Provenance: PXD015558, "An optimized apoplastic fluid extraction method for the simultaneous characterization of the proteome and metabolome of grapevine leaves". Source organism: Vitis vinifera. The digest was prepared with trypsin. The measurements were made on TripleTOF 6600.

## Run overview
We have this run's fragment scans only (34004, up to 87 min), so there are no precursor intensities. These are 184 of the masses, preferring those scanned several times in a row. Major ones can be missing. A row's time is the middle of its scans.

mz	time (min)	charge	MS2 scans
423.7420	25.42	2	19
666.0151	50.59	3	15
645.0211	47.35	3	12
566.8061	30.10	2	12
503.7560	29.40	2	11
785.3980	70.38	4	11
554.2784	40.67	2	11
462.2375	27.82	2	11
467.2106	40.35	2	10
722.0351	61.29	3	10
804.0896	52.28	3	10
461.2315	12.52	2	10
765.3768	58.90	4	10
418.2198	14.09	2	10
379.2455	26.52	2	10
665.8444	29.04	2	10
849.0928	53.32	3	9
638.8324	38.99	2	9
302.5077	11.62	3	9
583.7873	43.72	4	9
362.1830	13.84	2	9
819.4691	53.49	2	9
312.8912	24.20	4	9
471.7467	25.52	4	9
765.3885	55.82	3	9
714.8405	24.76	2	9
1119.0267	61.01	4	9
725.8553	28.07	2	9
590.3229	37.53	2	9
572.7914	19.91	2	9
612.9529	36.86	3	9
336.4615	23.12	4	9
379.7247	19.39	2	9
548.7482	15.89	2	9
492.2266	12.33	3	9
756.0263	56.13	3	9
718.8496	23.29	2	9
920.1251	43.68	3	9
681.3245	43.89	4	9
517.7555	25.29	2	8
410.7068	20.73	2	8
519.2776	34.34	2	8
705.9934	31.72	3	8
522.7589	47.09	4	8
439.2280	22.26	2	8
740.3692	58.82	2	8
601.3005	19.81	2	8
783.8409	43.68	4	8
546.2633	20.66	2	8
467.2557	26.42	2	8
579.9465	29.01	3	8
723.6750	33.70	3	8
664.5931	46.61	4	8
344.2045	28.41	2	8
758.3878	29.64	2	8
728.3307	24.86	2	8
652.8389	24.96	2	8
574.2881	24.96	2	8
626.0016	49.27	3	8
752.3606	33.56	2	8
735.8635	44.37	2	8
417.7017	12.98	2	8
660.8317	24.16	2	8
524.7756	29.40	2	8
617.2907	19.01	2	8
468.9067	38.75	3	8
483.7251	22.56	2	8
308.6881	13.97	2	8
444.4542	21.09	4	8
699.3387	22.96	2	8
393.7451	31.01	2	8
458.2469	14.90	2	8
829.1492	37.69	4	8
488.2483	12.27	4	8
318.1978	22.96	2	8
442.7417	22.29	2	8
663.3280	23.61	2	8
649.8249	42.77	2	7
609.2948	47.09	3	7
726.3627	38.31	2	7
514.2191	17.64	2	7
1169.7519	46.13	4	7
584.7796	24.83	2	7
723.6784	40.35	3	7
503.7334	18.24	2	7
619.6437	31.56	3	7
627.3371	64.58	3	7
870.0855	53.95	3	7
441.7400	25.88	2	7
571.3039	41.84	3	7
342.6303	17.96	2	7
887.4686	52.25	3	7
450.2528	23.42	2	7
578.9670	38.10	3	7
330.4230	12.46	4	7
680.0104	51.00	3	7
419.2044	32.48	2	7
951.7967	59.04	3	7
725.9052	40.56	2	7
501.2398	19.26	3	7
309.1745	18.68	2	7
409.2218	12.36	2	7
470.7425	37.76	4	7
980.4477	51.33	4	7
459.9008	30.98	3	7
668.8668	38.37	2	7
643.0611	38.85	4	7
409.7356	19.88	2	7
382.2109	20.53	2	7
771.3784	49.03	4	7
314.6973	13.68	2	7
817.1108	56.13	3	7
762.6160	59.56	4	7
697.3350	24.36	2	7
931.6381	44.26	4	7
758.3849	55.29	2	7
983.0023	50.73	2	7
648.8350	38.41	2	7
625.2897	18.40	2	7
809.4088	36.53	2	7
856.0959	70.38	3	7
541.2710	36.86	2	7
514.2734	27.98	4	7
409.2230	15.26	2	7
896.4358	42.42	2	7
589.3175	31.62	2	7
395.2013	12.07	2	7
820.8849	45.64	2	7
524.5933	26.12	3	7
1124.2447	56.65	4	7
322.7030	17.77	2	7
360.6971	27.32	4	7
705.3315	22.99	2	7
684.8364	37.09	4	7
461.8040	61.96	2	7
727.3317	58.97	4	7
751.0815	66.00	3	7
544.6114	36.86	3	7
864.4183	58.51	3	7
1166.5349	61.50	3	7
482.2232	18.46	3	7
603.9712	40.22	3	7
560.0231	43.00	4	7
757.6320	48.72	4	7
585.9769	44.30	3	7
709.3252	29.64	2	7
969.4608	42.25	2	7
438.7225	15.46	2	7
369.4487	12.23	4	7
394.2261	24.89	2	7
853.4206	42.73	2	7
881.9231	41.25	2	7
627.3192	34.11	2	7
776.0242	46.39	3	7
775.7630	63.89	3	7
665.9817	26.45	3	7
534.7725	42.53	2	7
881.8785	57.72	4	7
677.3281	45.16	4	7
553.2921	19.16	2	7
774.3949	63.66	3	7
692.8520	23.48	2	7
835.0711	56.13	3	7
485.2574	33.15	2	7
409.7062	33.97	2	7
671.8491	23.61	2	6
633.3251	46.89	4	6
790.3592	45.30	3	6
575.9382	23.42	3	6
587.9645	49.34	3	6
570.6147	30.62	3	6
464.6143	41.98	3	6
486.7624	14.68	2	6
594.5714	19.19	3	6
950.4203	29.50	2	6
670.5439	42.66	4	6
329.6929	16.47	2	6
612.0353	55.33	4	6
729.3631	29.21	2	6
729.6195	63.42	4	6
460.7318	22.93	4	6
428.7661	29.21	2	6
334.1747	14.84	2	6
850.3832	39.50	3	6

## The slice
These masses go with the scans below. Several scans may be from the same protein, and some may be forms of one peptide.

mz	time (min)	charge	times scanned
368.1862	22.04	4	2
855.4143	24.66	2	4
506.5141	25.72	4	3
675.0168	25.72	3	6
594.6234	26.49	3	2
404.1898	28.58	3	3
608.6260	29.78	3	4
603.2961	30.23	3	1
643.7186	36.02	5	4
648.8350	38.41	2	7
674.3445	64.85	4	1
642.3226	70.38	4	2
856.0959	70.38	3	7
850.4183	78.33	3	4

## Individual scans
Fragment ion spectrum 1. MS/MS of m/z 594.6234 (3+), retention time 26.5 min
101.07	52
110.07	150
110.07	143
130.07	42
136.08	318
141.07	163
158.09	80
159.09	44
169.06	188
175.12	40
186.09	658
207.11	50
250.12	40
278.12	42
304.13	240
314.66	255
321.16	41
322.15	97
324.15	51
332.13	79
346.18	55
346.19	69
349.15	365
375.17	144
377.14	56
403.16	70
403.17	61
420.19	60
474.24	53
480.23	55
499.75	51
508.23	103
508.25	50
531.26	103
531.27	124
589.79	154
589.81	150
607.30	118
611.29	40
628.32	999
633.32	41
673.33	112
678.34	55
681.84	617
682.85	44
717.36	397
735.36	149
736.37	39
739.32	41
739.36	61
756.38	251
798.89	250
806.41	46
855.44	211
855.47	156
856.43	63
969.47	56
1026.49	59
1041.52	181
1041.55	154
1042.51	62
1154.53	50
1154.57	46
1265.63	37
Fragment annotation: 175.12 [y1 +R], 346.19 [y3 +GN], 474.24 [y4 +Q], 531.27 [y5 +G], 628.32 [y6 +P], 314.66 [y6²⁺], 756.38 [y7 +Q], 855.44 [y8 +V], 1041.52 [y9 +W], 589.79 [y10²⁺ +H], 1265.63 [y11 +S], 633.32 [y11²⁺], 681.84 [y12²⁺ +P], 717.36 [y13²⁺ +A], 798.89 [y14²⁺ +Y], 186.09 [b2 +AN], 349.15 [b3 +Y], 420.19 [b4 +A], 1026.49 [b9], 1154.53 [b10 +Q], 611.29 [y6-NH3], 739.36 [y7-NH3], 673.33 [y12-NH3²⁺], 169.06 [b2-NH3], 332.13 [b3-NH3], 403.16 [b4-NH3], 158.09 [a2], 321.16 [a3], 250.12 [int NY-CO], 278.12 [int NY], 322.15 [int PSH], 324.15 [int HW], 508.23 [int PSHW], 607.30 [int PSHWV], 735.36 [int PSHWVQ], 101.07 [immonium Q], 110.07 [immonium H], 136.08 [immonium Y], 159.09 [immonium W], 736.37 [int PSHWVQ M+1], 856.43 [y8 M+1], 1042.51 [y9 M+1]
Candidate: ANYAPSHWVQPGQGNR
Probability correct: 0.99
From: Basic secretory protease (BSP_2, A0A438EPU2)

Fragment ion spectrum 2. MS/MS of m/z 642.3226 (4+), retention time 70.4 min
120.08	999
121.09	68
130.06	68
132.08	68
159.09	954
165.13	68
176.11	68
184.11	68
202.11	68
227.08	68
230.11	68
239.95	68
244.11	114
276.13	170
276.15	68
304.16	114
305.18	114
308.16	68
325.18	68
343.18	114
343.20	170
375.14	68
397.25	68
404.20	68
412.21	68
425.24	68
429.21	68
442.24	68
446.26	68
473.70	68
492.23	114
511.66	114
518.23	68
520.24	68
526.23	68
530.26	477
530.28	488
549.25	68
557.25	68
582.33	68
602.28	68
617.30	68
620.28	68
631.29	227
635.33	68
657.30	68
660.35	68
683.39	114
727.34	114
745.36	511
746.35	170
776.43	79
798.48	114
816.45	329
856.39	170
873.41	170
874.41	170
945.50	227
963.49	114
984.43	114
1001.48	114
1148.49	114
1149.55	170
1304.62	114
Fragment annotation: 304.16 [y2 +ER], 530.26 [y4 +PE], 631.29 [y5 +T], 745.36 [y6 +N], 873.41 [y7 +Q], 1001.48 [y8 +Q], 1148.49 [y9 +F], 1304.62 [y11 +GV], 230.11 [b2 +QT], 343.20 [b3 +L], 963.49 [b9], 727.34 [y6-H2O], 856.39 [y7-NH3], 984.43 [y8-NH3], 492.23 [y8-H2O²⁺], 325.18 [b3-H2O], 425.24 [b4-NH3], 582.33 [b6-H2O], 683.39 [b7-H2O], 945.50 [b9-H2O], 202.11 [a2], 244.11 [int WG], 276.13 [int FQ], 343.18 [int WGV], 120.08 [immonium F], 159.09 [immonium W], 746.35 [y6 M+1], 874.41 [y7 M+1]
Candidate: QTLVSATDFIWGVFQQNTPEER
Probability correct: 0.99
From: Basic secretory protease (BSP_2, A0A438EPU2)

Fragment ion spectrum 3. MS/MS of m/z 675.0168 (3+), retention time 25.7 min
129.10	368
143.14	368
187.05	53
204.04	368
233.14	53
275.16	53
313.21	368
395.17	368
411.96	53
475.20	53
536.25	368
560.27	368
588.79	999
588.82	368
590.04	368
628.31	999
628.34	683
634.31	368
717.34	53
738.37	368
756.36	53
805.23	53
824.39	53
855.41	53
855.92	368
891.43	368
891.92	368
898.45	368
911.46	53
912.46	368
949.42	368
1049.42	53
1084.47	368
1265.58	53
Fragment annotation: 628.31 [y6], 756.36 [y7 +Q], 855.41 [y8 +V], 1265.58 [y11 +SHW], 717.34 [y13²⁺ +AP], 855.92 [y15²⁺ +NY], 891.43 [y16²⁺ +A], 313.21 [b3 +LKA], 634.31 [b11²⁺], 738.37 [b13-NH3²⁺]
Candidate: LKANYAPSHWVQPGQGNR
Probability correct: 0.90
From: Basic secretory protease (BSP_2, A0A438EPU2)

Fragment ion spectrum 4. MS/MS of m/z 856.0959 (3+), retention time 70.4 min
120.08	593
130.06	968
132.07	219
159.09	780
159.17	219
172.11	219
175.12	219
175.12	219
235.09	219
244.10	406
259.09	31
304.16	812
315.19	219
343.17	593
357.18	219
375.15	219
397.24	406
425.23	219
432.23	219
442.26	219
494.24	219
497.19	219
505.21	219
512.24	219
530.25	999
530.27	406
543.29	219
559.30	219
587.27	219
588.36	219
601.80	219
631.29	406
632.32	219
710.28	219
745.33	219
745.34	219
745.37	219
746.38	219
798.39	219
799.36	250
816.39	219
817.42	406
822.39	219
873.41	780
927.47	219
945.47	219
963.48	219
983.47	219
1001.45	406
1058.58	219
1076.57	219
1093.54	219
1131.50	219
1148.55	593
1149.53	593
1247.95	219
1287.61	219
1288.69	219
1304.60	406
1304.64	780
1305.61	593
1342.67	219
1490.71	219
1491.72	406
The same neutral mass as scan 2, in a different charge state and at about the same time. The peaks in common include scan 2's b9, y2, y4, y5, y7 and y11.
Fragment annotation: 175.12 [y1 +R], 304.16 [y2 +E], 530.25 [y4 +PE], 631.29 [y5 +T], 745.34 [y6 +N], 873.41 [y7 +Q], 1001.45 [y8 +Q], 1148.55 [y9 +F], 1304.64 [y11 +GV], 1490.71 [y12 +W], 442.26 [b4], 816.39 [b8], 963.48 [b9 +F], 1076.57 [b10 +I], 512.24 [y4-H2O], 983.47 [y8-H2O], 1131.50 [y9-NH3], 1287.61 [y11-NH3], 425.23 [b4-NH3], 798.39 [b8-H2O], 799.36 [b8-NH3], 945.47 [b9-H2O], 1058.58 [b10-H2O], 315.19 [a3], 259.09 [int EE], 343.17 [int WGV], 375.15 [int SATD], 432.23 [int GVFQ], 120.08 [immonium F], 159.09 [immonium W]
Candidate: QTLVSATDFIWGVFQQNTPEER
Probability correct: 0.99
From: Basic secretory protease (BSP_2, A0A438EPU2)

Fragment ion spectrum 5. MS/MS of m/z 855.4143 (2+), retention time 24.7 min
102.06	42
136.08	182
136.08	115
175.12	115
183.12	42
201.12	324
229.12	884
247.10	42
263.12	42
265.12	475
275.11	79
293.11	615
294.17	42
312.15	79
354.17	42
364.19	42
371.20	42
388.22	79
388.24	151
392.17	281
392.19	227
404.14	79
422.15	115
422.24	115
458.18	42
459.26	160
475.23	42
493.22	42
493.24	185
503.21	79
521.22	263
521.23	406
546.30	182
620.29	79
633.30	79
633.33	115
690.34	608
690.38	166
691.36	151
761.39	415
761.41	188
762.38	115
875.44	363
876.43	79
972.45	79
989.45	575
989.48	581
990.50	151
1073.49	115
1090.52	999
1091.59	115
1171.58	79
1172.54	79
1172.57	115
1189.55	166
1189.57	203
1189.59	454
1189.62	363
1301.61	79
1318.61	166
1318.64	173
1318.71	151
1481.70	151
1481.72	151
Fragment annotation: 175.12 [y1 +R], 388.24 [y4 +GGV], 459.26 [y5 +A], 546.30 [y6 +S], 633.33 [y7 +S], 690.34 [y8 +G], 761.39 [y9 +A], 875.44 [y10 +N], 989.48 [y11 +N], 1090.52 [y12 +T], 1189.59 [y13 +V], 1318.64 [y14 +E], 1481.70 [y15 +Y], 229.12 [b2 +VE], 392.19 [b3 +Y], 521.23 [b4 +E], 620.29 [b5 +V], 371.20 [y4-NH3], 972.45 [y11-NH3], 1073.49 [y12-NH3], 1171.58 [y13-H2O], 1172.57 [y13-NH3], 1301.61 [y14-NH3], 503.21 [b4-H2O], 201.12 [a2], 364.19 [a3], 493.24 [a4], 275.11 [int EY-H2O], 293.11 [int EY], 102.06 [immonium E], 136.08 [immonium Y], 762.38 [y9 M+1], 876.43 [y10 M+1], 990.50 [y11 M+1]
Candidate: VEYEVTNNAGSSAGGVR
Probability correct: 0.99
From: Basic secretory protease (BSP_2, A0A438EPU2)

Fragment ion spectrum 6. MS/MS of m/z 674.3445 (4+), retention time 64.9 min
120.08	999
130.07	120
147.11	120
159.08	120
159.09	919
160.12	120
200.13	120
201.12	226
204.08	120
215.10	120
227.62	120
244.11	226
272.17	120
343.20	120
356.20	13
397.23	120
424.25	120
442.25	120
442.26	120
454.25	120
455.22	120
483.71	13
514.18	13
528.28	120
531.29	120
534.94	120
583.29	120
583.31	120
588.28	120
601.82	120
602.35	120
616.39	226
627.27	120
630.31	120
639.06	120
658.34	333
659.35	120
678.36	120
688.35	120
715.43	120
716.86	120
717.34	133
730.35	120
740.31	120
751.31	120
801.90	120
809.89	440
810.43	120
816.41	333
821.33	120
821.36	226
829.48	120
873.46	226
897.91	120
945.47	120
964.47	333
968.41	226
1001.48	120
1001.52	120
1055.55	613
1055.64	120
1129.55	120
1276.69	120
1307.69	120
Relative to scan 4, the neutral mass is about 128.08 Da heavier. Recurring here: scan 4's b4 and b8. Moved by the same mass: that scan's y4 to 658.34 (y5 here), y8 to 1129.55 (y9 here).
Fragment annotation: 147.11 [y1 +K], 658.34 [y5], 873.46 [y7 +NT], 1001.52 [y8 +Q], 1129.55 [y9 +Q], 688.35 [y11²⁺ +VF], 716.86 [y12²⁺ +G], 809.89 [y13²⁺ +W], 343.20 [b3 +QTL], 442.26 [b4 +V], 816.41 [b8], 630.31 [y10-NH3²⁺], 424.25 [b4-H2O], 583.31 [b6-NH3], 945.47 [b9-H2O], 244.11 [int WG], 120.08 [immonium F], 159.09 [immonium W]
Candidate: QTLVSATDFIWGVFQQNTPEERK
Probability correct: 0.99
From: Basic secretory protease (BSP_2, A0A438EPU2)

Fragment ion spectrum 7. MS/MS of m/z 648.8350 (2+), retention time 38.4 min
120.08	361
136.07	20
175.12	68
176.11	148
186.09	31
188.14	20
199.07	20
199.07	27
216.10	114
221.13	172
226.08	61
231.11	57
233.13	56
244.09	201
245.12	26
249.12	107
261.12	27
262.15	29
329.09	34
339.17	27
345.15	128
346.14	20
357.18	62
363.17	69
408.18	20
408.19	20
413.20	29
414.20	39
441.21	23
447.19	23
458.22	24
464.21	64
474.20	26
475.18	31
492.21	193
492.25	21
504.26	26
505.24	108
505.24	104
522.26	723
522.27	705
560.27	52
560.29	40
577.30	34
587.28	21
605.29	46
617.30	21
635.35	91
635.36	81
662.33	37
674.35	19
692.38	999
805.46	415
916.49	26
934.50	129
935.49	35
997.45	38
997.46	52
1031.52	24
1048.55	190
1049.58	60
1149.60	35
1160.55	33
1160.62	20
Fragment annotation: 175.12 [y1 +R], 262.15 [y2 +S], 522.26 [y4 +PY], 635.35 [y5 +I], 692.38 [y6 +G], 805.46 [y7 +I], 934.50 [y8 +E], 1048.55 [y9 +N], 1149.60 [y10 +T], 249.12 [b2 +FT], 363.17 [b3 +N], 492.21 [b4 +E], 605.29 [b5 +I], 245.12 [y2-NH3], 408.19 [y3-NH3], 504.26 [y4-H2O], 505.24 [y4-NH3], 916.49 [y8-H2O], 1031.52 [y9-NH3], 231.11 [b2-H2O], 346.14 [b3-NH3], 474.20 [b4-H2O], 475.18 [b4-NH3], 587.28 [b5-H2O], 221.13 [a2], 464.21 [a4], 577.30 [a5], 216.10 [int TN], 226.08 [int NE-H2O], 233.13 [int PY-CO], 244.09 [int NE], 261.12 [int PY], 339.17 [int NEI-H2O], 357.18 [int NEI], 414.20 [int NEIG], 458.22 [int TNEI], 120.08 [immonium F], 136.07 [immonium Y]
Candidate: FTNEIGIPYSR
Probability correct: 0.99
From: Basic secretory protease (BSP_2, A0A438EPU2)

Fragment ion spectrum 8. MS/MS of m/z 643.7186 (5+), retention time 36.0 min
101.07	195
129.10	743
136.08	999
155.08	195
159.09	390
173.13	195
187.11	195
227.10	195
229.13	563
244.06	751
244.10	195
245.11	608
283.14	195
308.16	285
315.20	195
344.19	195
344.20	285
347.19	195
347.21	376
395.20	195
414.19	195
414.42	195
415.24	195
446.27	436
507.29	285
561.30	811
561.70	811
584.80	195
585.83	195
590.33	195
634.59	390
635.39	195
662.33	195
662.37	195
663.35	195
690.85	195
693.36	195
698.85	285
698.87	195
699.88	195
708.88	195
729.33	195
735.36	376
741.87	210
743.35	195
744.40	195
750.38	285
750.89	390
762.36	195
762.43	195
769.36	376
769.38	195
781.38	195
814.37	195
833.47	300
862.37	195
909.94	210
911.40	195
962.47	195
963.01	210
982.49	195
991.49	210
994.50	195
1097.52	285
Fragment annotation: 347.21 [y3 +TAR], 446.27 [y4 +V], 561.30 [y5 +D], 781.38 [y7 +GY], 769.36 [y13²⁺], 590.33 [b5], 982.49 [b9], 584.80 [b10²⁺ +W], 769.38 [b20³⁺], 229.13 [y2-NH3], 994.50 [b18-NH3²⁺], 283.14 [int QPG], 735.36 [int PSHWVQ], 136.08 [immonium Y], 159.09 [immonium W]
Candidate: LKANYAPSHWVQPGQGNRWDQGYDVTAR
Probability correct: 0.90
From: Basic secretory protease (BSP_2, A0A438EPU2)

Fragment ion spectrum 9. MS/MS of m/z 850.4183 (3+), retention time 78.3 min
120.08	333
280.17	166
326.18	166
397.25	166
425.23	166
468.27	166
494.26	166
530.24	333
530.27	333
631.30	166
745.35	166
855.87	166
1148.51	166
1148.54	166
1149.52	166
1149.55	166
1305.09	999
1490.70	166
Compared with scan 2, this peptide measures about 17.03 Da lighter. Recurring here: scan 2's y5 and y6. Moved by the same mass: that scan's b3 to 326.18.
Fragment annotation: 530.24 [y4], 631.30 [y5 +T], 745.35 [y6 +N], 1148.54 [y9 +FQQ], 1490.70 [y12 +WGV], 326.18 [b3 +(pyro)-QTL], 425.23 [b4 +V], 494.26 [b5-H2O], 397.25 [a4], 120.08 [immonium F], 1149.55 [y9 M+1]
Candidate: (pyro)-QTLVSATDFIWGVFQQNTPEER
Probability correct: 0.90
From: Basic secretory protease (BSP_2, A0A438EPU2)

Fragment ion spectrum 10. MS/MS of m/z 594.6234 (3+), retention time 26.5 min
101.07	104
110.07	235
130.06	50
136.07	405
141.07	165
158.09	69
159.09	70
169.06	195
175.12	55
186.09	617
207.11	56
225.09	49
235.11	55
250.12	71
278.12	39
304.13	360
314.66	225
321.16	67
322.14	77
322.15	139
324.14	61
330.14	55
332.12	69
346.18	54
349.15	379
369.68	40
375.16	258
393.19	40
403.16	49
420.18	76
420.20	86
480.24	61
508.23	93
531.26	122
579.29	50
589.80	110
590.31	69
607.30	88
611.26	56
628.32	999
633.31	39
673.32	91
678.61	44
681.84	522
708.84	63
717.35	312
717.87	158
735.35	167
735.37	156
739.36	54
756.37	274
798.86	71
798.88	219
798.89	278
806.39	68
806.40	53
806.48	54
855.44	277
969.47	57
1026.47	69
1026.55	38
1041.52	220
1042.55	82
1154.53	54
Same precursor as scan 1 and at about the same time. Shared peaks include that scan's y7, y8, y9, y10²⁺, y11²⁺, y12²⁺, y13²⁺ and y14²⁺.
Fragment annotation: 175.12 [y1 +R], 346.18 [y3 +GN], 531.26 [y5 +GQ], 628.32 [y6 +P], 314.66 [y6²⁺], 756.37 [y7 +Q], 855.44 [y8 +V], 1041.52 [y9 +W], 589.80 [y10²⁺ +H], 633.31 [y11²⁺ +S], 681.84 [y12²⁺ +P], 717.35 [y13²⁺ +A], 798.89 [y14²⁺ +Y], 186.09 [b2 +AN], 349.15 [b3 +Y], 420.18 [b4 +A], 1026.47 [b9], 1154.53 [b10 +Q], 739.36 [y7-NH3], 673.32 [y12-NH3²⁺], 708.84 [y13-NH3²⁺], 169.06 [b2-NH3], 332.12 [b3-NH3], 403.16 [b4-NH3], 158.09 [a2], 321.16 [a3], 207.11 [int YA-CO], 235.11 [int YA], 322.15 [int PSH], 324.14 [int HW], 393.19 [int APSH], 508.23 [int PSHW], 607.30 [int PSHWV], 735.35 [int PSHWVQ], 101.07 [immonium Q], 110.07 [immonium H], 136.07 [immonium Y], 159.09 [immonium W]
Candidate: ANYAPSHWVQPGQGNR
Probability correct: 0.99
From: Basic secretory protease (BSP_2, A0A438EPU2)

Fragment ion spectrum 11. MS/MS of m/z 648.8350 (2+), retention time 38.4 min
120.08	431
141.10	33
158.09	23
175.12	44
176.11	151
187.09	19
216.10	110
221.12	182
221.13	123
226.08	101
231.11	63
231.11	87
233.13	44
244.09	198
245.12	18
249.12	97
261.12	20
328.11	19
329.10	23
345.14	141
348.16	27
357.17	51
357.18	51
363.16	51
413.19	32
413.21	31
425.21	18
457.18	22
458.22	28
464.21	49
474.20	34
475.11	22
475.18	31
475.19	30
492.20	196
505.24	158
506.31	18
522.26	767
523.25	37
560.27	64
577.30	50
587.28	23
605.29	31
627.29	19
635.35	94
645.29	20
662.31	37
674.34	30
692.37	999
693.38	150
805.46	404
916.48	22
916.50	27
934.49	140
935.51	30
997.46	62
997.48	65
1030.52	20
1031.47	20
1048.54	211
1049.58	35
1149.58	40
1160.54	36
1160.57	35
Same precursor as scan 7 and at about the same time. Recurring here: that scan's y1, y4, y5, y6, y7, y8, y9 and y10.
Fragment annotation: 175.12 [y1 +R], 425.21 [y3 +YS], 522.26 [y4 +P], 635.35 [y5 +I], 692.37 [y6 +G], 805.46 [y7 +I], 934.49 [y8 +E], 1048.54 [y9 +N], 1149.58 [y10 +T], 249.12 [b2 +FT], 363.16 [b3 +N], 492.20 [b4 +E], 605.29 [b5 +I], 662.31 [b6 +G], 158.09 [y1-NH3], 505.24 [y4-NH3], 916.50 [y8-H2O], 1030.52 [y9-H2O], 231.11 [b2-H2O], 474.20 [b4-H2O], 475.18 [b4-NH3], 587.28 [b5-H2O], 645.29 [b6-NH3], 221.13 [a2], 464.21 [a4], 216.10 [int TN], 226.08 [int NE-H2O], 233.13 [int PY-CO], 244.09 [int NE], 261.12 [int PY], 345.14 [int TNE], 348.16 [int PYS], 357.18 [int NEI], 458.22 [int TNEI], 120.08 [immonium F], 693.38 [y6 M+1], 935.51 [y8 M+1]
Candidate: FTNEIGIPYSR
Probability correct: 0.99
From: Basic secretory protease (BSP_2, A0A438EPU2)

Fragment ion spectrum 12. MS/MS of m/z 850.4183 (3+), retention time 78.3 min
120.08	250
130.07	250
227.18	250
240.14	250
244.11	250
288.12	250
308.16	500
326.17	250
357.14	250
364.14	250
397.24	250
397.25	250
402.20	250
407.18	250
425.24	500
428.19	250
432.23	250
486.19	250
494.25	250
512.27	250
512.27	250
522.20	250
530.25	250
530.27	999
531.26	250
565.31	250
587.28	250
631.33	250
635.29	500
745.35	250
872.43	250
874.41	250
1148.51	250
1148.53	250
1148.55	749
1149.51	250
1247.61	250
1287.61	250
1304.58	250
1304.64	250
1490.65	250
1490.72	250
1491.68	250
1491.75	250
Same precursor as scan 9 and at about the same time. Recurring here: that scan's b4, y6, y9 and y12.
Fragment annotation: 530.27 [y4], 631.33 [y5 +T], 745.35 [y6 +N], 1148.53 [y9 +FQQ], 1247.61 [y10 +V], 1304.64 [y11 +G], 1490.72 [y12 +W], 326.17 [b3 +(pyro)-QTL], 425.24 [b4 +V], 512.27 [b5 +S], 512.27 [y4-H2O], 428.19 [y7-H2O²⁺], 1287.61 [y11-NH3], 308.16 [b3-H2O], 494.25 [b5-H2O], 565.31 [b6-H2O], 244.11 [int WG], 288.12 [int ATD], 120.08 [immonium F]
Candidate: (pyro)-QTLVSATDFIWGVFQQNTPEER
Probability correct: 0.90
From: Basic secretory protease (BSP_2, A0A438EPU2)

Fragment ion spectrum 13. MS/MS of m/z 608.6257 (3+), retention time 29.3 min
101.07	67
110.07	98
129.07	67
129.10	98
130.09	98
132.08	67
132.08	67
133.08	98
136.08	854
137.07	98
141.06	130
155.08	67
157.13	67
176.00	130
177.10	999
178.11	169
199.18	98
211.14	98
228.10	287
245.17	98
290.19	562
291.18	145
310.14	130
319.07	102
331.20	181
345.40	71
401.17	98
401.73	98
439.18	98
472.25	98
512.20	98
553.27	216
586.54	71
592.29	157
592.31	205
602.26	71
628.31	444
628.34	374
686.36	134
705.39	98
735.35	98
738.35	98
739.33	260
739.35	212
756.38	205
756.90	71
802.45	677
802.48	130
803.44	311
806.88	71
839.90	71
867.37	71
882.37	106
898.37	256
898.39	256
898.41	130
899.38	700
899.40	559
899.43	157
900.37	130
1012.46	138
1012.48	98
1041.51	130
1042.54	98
Fragment annotation: 628.31 [y6], 756.38 [y7 +Q], 1041.51 [y9 +WV], 228.10 [b2 +(ac)-AN], 739.35 [y7-NH3], 101.07 [immonium Q], 110.07 [immonium H], 136.08 [immonium Y]
Candidate: (ac)-ANYAPSHWVQPGQGNR
Probability correct: 0.35
From: Basic secretory protease (BSP_2, A0A438EPU2), if the peptide is right

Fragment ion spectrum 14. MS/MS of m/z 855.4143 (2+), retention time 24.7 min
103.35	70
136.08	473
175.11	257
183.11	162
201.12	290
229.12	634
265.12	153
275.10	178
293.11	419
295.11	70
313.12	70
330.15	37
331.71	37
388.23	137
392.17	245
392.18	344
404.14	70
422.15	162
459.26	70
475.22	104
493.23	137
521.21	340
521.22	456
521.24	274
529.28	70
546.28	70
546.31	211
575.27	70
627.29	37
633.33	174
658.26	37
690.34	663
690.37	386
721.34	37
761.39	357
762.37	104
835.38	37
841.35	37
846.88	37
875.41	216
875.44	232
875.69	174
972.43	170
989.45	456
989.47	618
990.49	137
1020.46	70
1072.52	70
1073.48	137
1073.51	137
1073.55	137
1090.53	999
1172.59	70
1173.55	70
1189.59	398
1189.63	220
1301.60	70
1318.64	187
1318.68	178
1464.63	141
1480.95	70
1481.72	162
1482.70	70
The same precursor as scan 5 and at about the same time. The peaks in common include scan 5's y8, y9, y10, y11, y12, y13, y14 and y15.
Fragment annotation: 175.11 [y1 +R], 388.23 [y4 +GGV], 459.26 [y5 +A], 546.31 [y6 +S], 633.33 [y7 +S], 690.34 [y8 +G], 761.39 [y9 +A], 875.44 [y10 +N], 989.47 [y11 +N], 1090.53 [y12 +T], 1189.59 [y13 +V], 1318.64 [y14 +E], 1481.72 [y15 +Y], 229.12 [b2 +VE], 392.18 [b3 +Y], 521.22 [b4 +E], 721.34 [b6 +VT], 835.38 [b7 +N], 1020.46 [b9 +NA], 529.28 [y6-NH3], 972.43 [y11-NH3], 1072.52 [y12-H2O], 1073.48 [y12-NH3], 1172.59 [y13-NH3], 1301.60 [y14-NH3], 1464.63 [y15-NH3], 201.12 [a2], 493.23 [a4], 846.88 [precursor-NH3²⁺], 265.12 [int EY-CO], 275.10 [int EY-H2O], 293.11 [int EY], 404.14 [int EYE-H2O], 422.15 [int EYE], 136.08 [immonium Y], 990.49 [y11 M+1], 1482.70 [y15 M+1]
Candidate: VEYEVTNNAGSSAGGVR
Probability correct: 0.99
From: Basic secretory protease (BSP_2, A0A438EPU2)

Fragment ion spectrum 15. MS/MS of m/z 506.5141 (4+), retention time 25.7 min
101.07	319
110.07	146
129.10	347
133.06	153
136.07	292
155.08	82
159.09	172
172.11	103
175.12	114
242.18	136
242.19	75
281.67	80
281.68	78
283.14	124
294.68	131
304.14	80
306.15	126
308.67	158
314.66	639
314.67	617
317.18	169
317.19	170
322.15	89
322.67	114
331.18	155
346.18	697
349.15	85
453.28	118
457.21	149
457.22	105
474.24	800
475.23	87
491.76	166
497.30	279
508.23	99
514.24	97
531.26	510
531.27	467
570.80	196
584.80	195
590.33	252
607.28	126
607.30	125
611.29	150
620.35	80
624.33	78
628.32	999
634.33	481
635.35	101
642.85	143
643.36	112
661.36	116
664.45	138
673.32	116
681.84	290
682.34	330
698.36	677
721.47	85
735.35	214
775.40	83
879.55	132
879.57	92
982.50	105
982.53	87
Compared with scan 1, this peptide measures about 241.18 Da heavier. The peaks in common include that scan's y1, y3, y4, y5, y6, y6²⁺ and y12²⁺. Moved by the same mass: scan 1's b3 to 590.33 (b5 here), b4 to 661.36 (b6 here).
Fragment annotation: 175.12 [y1 +R], 346.18 [y3 +GN], 474.24 [y4 +Q], 531.27 [y5 +G], 628.32 [y6 +P], 314.66 [y6²⁺], 681.84 [y12²⁺], 242.18 [b2 +LK], 590.33 [b5 +ANY], 661.36 [b6 +A], 331.18 [b6²⁺], 982.50 [b9 +PSH], 491.76 [b9²⁺], 584.80 [b10²⁺ +W], 634.33 [b11²⁺ +V], 698.36 [b12²⁺ +Q], 775.40 [b14²⁺ +PG], 457.21 [y4-NH3], 514.24 [y5-NH3], 611.29 [y6-NH3], 306.15 [y6-NH3²⁺], 673.32 [y12-NH3²⁺], 643.36 [b6-H2O], 322.67 [b6-NH3²⁺], 155.08 [int PG], 283.14 [int QPG], 304.14 [int PSH-H2O], 322.15 [int PSH], 349.15 [int ANY], 508.23 [int PSHW], 607.30 [int PSHWV], 735.35 [int PSHWVQ], 101.07 [immonium Q], 110.07 [immonium H], 136.07 [immonium Y], 159.09 [immonium W], 682.34 [y12²⁺ M+1]
Candidate: LKANYAPSHWVQPGQGNR
Probability correct: 0.99
From: Basic secretory protease (BSP_2, A0A438EPU2)

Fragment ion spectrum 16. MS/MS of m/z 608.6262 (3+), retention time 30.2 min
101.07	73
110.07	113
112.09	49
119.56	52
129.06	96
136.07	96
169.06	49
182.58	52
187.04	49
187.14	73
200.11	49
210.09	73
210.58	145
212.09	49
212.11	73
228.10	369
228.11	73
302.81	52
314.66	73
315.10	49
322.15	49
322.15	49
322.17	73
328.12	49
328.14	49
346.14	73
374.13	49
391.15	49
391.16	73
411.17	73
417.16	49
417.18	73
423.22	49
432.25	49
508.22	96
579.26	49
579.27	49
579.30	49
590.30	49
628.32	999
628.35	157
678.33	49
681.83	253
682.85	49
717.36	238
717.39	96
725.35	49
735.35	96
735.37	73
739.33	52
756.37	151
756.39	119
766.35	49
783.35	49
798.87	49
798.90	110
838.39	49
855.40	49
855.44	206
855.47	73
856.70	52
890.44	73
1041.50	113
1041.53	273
Fragment annotation: 628.32 [y6], 314.66 [y6²⁺], 756.37 [y7 +Q], 855.44 [y8 +V], 1041.53 [y9 +W], 681.83 [y12²⁺ +PSH], 717.36 [y13²⁺ +A], 798.90 [y14²⁺ +Y], 228.10 [b2 +(ac)-AN], 391.16 [b3 +Y], 783.35 [b7], 739.33 [y7-NH3], 838.39 [y8-NH3], 210.09 [b2-H2O], 374.13 [b3-NH3], 200.11 [a2], 322.15 [int PSH], 423.22 [int HWV], 735.35 [int PSHWVQ], 101.07 [immonium Q], 110.07 [immonium H], 112.09 [immonium R-NH3], 136.07 [immonium Y]
Candidate: (ac)-ANYAPSHWVQPGQGNR
Probability correct: 0.35
From: Basic secretory protease (BSP_2, A0A438EPU2), if the peptide is right

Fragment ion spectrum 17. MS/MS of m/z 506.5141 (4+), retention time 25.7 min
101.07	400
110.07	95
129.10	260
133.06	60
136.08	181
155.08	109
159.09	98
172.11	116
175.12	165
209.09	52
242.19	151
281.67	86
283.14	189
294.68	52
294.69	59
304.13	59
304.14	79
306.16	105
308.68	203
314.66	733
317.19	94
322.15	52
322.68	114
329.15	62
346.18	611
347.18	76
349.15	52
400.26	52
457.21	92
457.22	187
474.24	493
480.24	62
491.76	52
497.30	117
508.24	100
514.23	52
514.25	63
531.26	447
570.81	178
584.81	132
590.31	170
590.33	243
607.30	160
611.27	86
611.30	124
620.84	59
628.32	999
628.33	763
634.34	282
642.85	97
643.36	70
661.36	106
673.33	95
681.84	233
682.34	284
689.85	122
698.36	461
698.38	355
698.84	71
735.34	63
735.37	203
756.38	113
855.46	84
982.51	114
Same precursor as scan 15 and at about the same time. The peaks in common include that scan's b12²⁺, y1, y3, y4, y5, y6, y6²⁺ and y12²⁺.
Fragment annotation: 175.12 [y1 +R], 346.18 [y3 +GN], 474.24 [y4 +Q], 531.26 [y5 +G], 628.32 [y6 +P], 314.66 [y6²⁺], 756.38 [y7 +Q], 855.46 [y8 +V], 681.84 [y12²⁺], 242.19 [b2 +LK], 590.33 [b5 +ANY], 661.36 [b6 +A], 982.51 [b9 +PSH], 491.76 [b9²⁺], 584.81 [b10²⁺ +W], 634.34 [b11²⁺ +V], 698.36 [b12²⁺ +Q], 329.15 [y3-NH3], 457.21 [y4-NH3], 514.23 [y5-NH3], 611.30 [y6-NH3], 306.16 [y6-NH3²⁺], 673.33 [y12-NH3²⁺], 643.36 [b6-H2O], 322.68 [b6-NH3²⁺], 689.85 [b12-NH3²⁺], 155.08 [int PG], 283.14 [int QPG], 304.14 [int PSH-H2O], 322.15 [int PSH], 349.15 [int ANY], 508.24 [int PSHW], 607.30 [int PSHWV], 735.37 [int PSHWVQ], 101.07 [immonium Q], 110.07 [immonium H], 136.08 [immonium Y], 159.09 [immonium W], 347.18 [y3 M+1], 682.34 [y12²⁺ M+1]
Candidate: LKANYAPSHWVQPGQGNR
Probability correct: 0.99
From: Basic secretory protease (BSP_2, A0A438EPU2)

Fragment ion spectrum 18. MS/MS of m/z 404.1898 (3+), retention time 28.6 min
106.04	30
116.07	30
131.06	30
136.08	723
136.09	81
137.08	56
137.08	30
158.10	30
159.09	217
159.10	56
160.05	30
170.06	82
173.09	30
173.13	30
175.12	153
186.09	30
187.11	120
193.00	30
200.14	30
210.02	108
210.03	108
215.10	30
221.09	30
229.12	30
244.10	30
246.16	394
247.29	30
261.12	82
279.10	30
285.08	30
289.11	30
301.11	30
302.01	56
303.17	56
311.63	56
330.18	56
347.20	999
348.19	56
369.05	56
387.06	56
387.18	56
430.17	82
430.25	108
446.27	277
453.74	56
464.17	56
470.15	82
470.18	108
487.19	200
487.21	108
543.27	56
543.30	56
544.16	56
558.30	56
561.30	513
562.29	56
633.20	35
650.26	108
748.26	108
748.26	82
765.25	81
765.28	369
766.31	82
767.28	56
Compared with scan 8, the neutral mass is about 2004.01 Da lighter. Recurring here: that scan's y3, y4 and y5.
Fragment annotation: 175.12 [y1 +R], 246.16 [y2 +A], 347.20 [y3 +T], 446.27 [y4 +V], 561.30 [y5 +D], 430.17 [b3 +WDQ], 487.19 [b4 +G], 650.26 [b5 +Y], 765.28 [b6 +D], 330.18 [y3-NH3], 543.30 [y5-H2O], 470.18 [b4-NH3], 748.26 [b6-NH3], 186.09 [int QG], 187.11 [int DV-CO], 215.10 [int DV], 221.09 [int GY], 387.18 [int DVTA], 464.17 [int DQGY], 136.08 [immonium Y], 159.09 [immonium W], 137.08 [immonium Y M+1], 562.29 [y5 M+1]
Candidate: WDQGYDVTAR
Probability correct: 0.99
From: Basic secretory protease (BSP_2, A0A438EPU2)

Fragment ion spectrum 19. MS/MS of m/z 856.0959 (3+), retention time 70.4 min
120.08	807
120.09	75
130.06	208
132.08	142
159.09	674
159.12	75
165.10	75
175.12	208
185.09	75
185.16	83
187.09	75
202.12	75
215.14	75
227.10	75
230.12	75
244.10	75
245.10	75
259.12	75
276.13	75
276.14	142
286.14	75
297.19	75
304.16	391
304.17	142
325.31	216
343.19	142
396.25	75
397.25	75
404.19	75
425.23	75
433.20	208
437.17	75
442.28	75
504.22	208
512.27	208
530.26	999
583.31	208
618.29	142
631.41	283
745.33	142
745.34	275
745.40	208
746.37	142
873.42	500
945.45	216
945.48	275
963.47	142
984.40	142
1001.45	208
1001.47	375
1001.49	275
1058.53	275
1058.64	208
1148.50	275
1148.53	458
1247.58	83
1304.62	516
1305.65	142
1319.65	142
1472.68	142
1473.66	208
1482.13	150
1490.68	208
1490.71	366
The same precursor as scan 4 and at about the same time. Shared peaks include that scan's y1, y4, y6, y7, y8, y9, y11 and y12.
Fragment annotation: 175.12 [y1 +R], 304.17 [y2 +E], 433.20 [y3 +E], 530.26 [y4 +P], 745.34 [y6 +NT], 873.42 [y7 +Q], 1001.47 [y8 +Q], 1148.53 [y9 +F], 1247.58 [y10 +V], 1304.62 [y11 +G], 1490.71 [y12 +W], 230.12 [b2 +QT], 343.19 [b3 +L], 442.28 [b4 +V], 963.47 [b9], 1319.65 [b12 +IWG], 984.40 [y8-NH3], 1472.68 [y12-H2O], 1473.66 [y12-NH3], 425.23 [b4-NH3], 512.27 [b5-NH3], 583.31 [b6-NH3], 945.48 [b9-H2O], 1058.53 [b10-H2O], 202.12 [a2], 215.14 [int TL], 244.10 [int WG], 404.19 [int FQQ], 120.08 [immonium F], 159.09 [immonium W]
Candidate: QTLVSATDFIWGVFQQNTPEER
Probability correct: 0.99
From: Basic secretory protease (BSP_2, A0A438EPU2)

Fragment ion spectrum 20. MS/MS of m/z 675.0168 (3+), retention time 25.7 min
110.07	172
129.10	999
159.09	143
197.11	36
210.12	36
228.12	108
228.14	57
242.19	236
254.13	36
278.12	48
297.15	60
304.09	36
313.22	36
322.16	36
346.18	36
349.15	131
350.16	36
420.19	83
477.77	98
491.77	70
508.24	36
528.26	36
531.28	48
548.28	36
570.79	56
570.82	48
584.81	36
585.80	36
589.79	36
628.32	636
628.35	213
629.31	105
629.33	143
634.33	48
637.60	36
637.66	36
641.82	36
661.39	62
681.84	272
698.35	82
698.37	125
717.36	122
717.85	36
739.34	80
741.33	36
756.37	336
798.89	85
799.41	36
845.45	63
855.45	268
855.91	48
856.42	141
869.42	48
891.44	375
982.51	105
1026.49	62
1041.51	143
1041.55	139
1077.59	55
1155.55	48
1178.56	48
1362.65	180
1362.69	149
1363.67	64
Same precursor as scan 3 and at about the same time. Recurring here: that scan's y6, y7, y15²⁺ and y16²⁺.
Fragment annotation: 346.18 [y3 +GNR], 531.28 [y5 +GQ], 628.32 [y6 +P], 756.37 [y7 +Q], 855.45 [y8 +V], 1041.51 [y9 +W], 1178.56 [y10 +H], 589.79 [y10²⁺], 1362.65 [y12 +PS], 681.84 [y12²⁺], 717.36 [y13²⁺ +A], 798.89 [y14²⁺ +Y], 855.91 [y15²⁺ +N], 891.44 [y16²⁺ +A], 242.19 [b2 +LK], 313.22 [b3 +A], 661.39 [b6 +NYA], 845.45 [b8 +PS], 982.51 [b9 +H], 491.77 [b9²⁺], 584.81 [b10²⁺ +W], 634.33 [b11²⁺ +V], 698.37 [b12²⁺ +Q], 739.34 [y7-NH3], 228.14 [int VQ], 322.16 [int PSH], 420.19 [int ANYA], 508.24 [int PSHW], 110.07 [immonium H], 159.09 [immonium W], 1363.67 [y12 M+1]
Candidate: LKANYAPSHWVQPGQGNR
Probability correct: 0.99
From: Basic secretory protease (BSP_2, A0A438EPU2)

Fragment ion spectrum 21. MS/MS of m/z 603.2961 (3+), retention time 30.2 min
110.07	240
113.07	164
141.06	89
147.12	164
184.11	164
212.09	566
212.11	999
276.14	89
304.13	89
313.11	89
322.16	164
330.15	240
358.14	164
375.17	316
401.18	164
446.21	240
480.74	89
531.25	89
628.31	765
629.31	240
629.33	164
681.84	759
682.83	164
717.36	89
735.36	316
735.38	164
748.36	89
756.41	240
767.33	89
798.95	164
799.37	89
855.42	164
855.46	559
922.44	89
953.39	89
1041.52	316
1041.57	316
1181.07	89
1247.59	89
Fragment annotation: 531.25 [y5], 628.31 [y6 +P], 855.46 [y8 +VQ], 1041.52 [y9 +W], 681.84 [y12²⁺ +PSH], 717.36 [y13²⁺ +A], 212.11 [b2 +(+26)-AN], 375.17 [b3 +Y], 446.21 [b4 +A], 767.33 [b7 +PSH], 953.39 [b8 +W], 1247.59 [y11-H2O], 358.14 [b3-NH3], 184.11 [a2], 735.36 [int PSHWVQ], 110.07 [immonium H], 629.31 [y6 M+1]
Candidate: (+26)-ANYAPSHWVQPGQGNR
Probability correct: 0.40
From: Basic secretory protease (BSP_2, A0A438EPU2), if the peptide is right

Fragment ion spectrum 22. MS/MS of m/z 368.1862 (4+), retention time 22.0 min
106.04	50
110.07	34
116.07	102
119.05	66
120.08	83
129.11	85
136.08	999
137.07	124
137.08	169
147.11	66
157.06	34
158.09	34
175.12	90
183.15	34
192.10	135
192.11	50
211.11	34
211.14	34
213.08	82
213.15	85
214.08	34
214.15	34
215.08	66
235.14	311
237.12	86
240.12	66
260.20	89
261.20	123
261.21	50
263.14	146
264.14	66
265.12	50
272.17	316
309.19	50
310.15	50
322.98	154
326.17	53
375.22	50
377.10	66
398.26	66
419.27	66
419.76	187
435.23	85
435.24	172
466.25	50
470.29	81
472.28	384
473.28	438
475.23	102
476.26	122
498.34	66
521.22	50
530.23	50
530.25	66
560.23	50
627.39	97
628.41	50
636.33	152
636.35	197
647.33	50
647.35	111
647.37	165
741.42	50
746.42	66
Fragment annotation: -
Candidate: no reliable match

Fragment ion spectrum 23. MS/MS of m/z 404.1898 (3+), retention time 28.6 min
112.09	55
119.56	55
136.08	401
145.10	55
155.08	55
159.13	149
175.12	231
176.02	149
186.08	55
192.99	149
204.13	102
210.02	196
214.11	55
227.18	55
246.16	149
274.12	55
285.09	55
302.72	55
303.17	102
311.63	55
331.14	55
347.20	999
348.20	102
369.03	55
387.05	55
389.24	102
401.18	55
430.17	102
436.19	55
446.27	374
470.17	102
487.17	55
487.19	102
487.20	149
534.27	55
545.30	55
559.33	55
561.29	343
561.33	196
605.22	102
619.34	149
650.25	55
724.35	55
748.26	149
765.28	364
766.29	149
Same precursor as scan 18 and at about the same time. Recurring here: that scan's b4, b5, b6, y1, y2, y3, y4 and y5.
Fragment annotation: 175.12 [y1 +R], 246.16 [y2 +A], 347.20 [y3 +T], 446.27 [y4 +V], 561.29 [y5 +D], 724.35 [y6 +Y], 430.17 [b3 +WDQ], 487.19 [b4 +G], 650.25 [b5 +Y], 765.28 [b6 +D], 470.17 [b4-NH3], 748.26 [b6-NH3], 274.12 [a2], 186.08 [int QG], 112.09 [immonium R-NH3], 136.08 [immonium Y]
Candidate: WDQGYDVTAR
Probability correct: 0.99
From: Basic secretory protease (BSP_2, A0A438EPU2)

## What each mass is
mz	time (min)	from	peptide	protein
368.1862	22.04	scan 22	unlabelled	-
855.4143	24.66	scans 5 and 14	VEYEVTNNAGSSAGGVR	Basic secretory protease (A0A438EPU2)
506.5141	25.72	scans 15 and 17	LKANYAPSHWVQPGQGNR	Basic secretory protease (A0A438EPU2)
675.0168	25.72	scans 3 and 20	LKANYAPSHWVQPGQGNR	Basic secretory protease (A0A438EPU2)
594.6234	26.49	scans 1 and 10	ANYAPSHWVQPGQGNR	Basic secretory protease (A0A438EPU2)
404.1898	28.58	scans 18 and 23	WDQGYDVTAR	Basic secretory protease (A0A438EPU2)
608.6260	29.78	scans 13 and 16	(ac)-ANYAPSHWVQPGQGNR (only a guess)	Basic secretory protease (A0A438EPU2), if the peptide is right
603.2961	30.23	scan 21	(+26)-ANYAPSHWVQPGQGNR (only a guess)	Basic secretory protease (A0A438EPU2), if the peptide is right
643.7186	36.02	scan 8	LKANYAPSHWVQPGQGNRWDQGYDVTAR	Basic secretory protease (A0A438EPU2)
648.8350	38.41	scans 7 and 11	FTNEIGIPYSR	Basic secretory protease (A0A438EPU2)
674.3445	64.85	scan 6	QTLVSATDFIWGVFQQNTPEERK	Basic secretory protease (A0A438EPU2)
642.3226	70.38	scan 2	QTLVSATDFIWGVFQQNTPEER	Basic secretory protease (A0A438EPU2)
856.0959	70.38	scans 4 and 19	QTLVSATDFIWGVFQQNTPEER	Basic secretory protease (A0A438EPU2)
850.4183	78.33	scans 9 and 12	(pyro)-QTLVSATDFIWGVFQQNTPEER	Basic secretory protease (A0A438EPU2)

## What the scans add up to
- Scans 1, 2, 3, 4, 5, 6, 7, 8, 9, 10, 11, 12, 14, 15, 17, 18, 19, 20 and 23: 8 peptides of Basic secretory protease (BSP_2, A0A438EPU2). These scans cover residues 53-103 and 178-205 of its 255 residues. Scans 13, 16 and 21 may belong here too.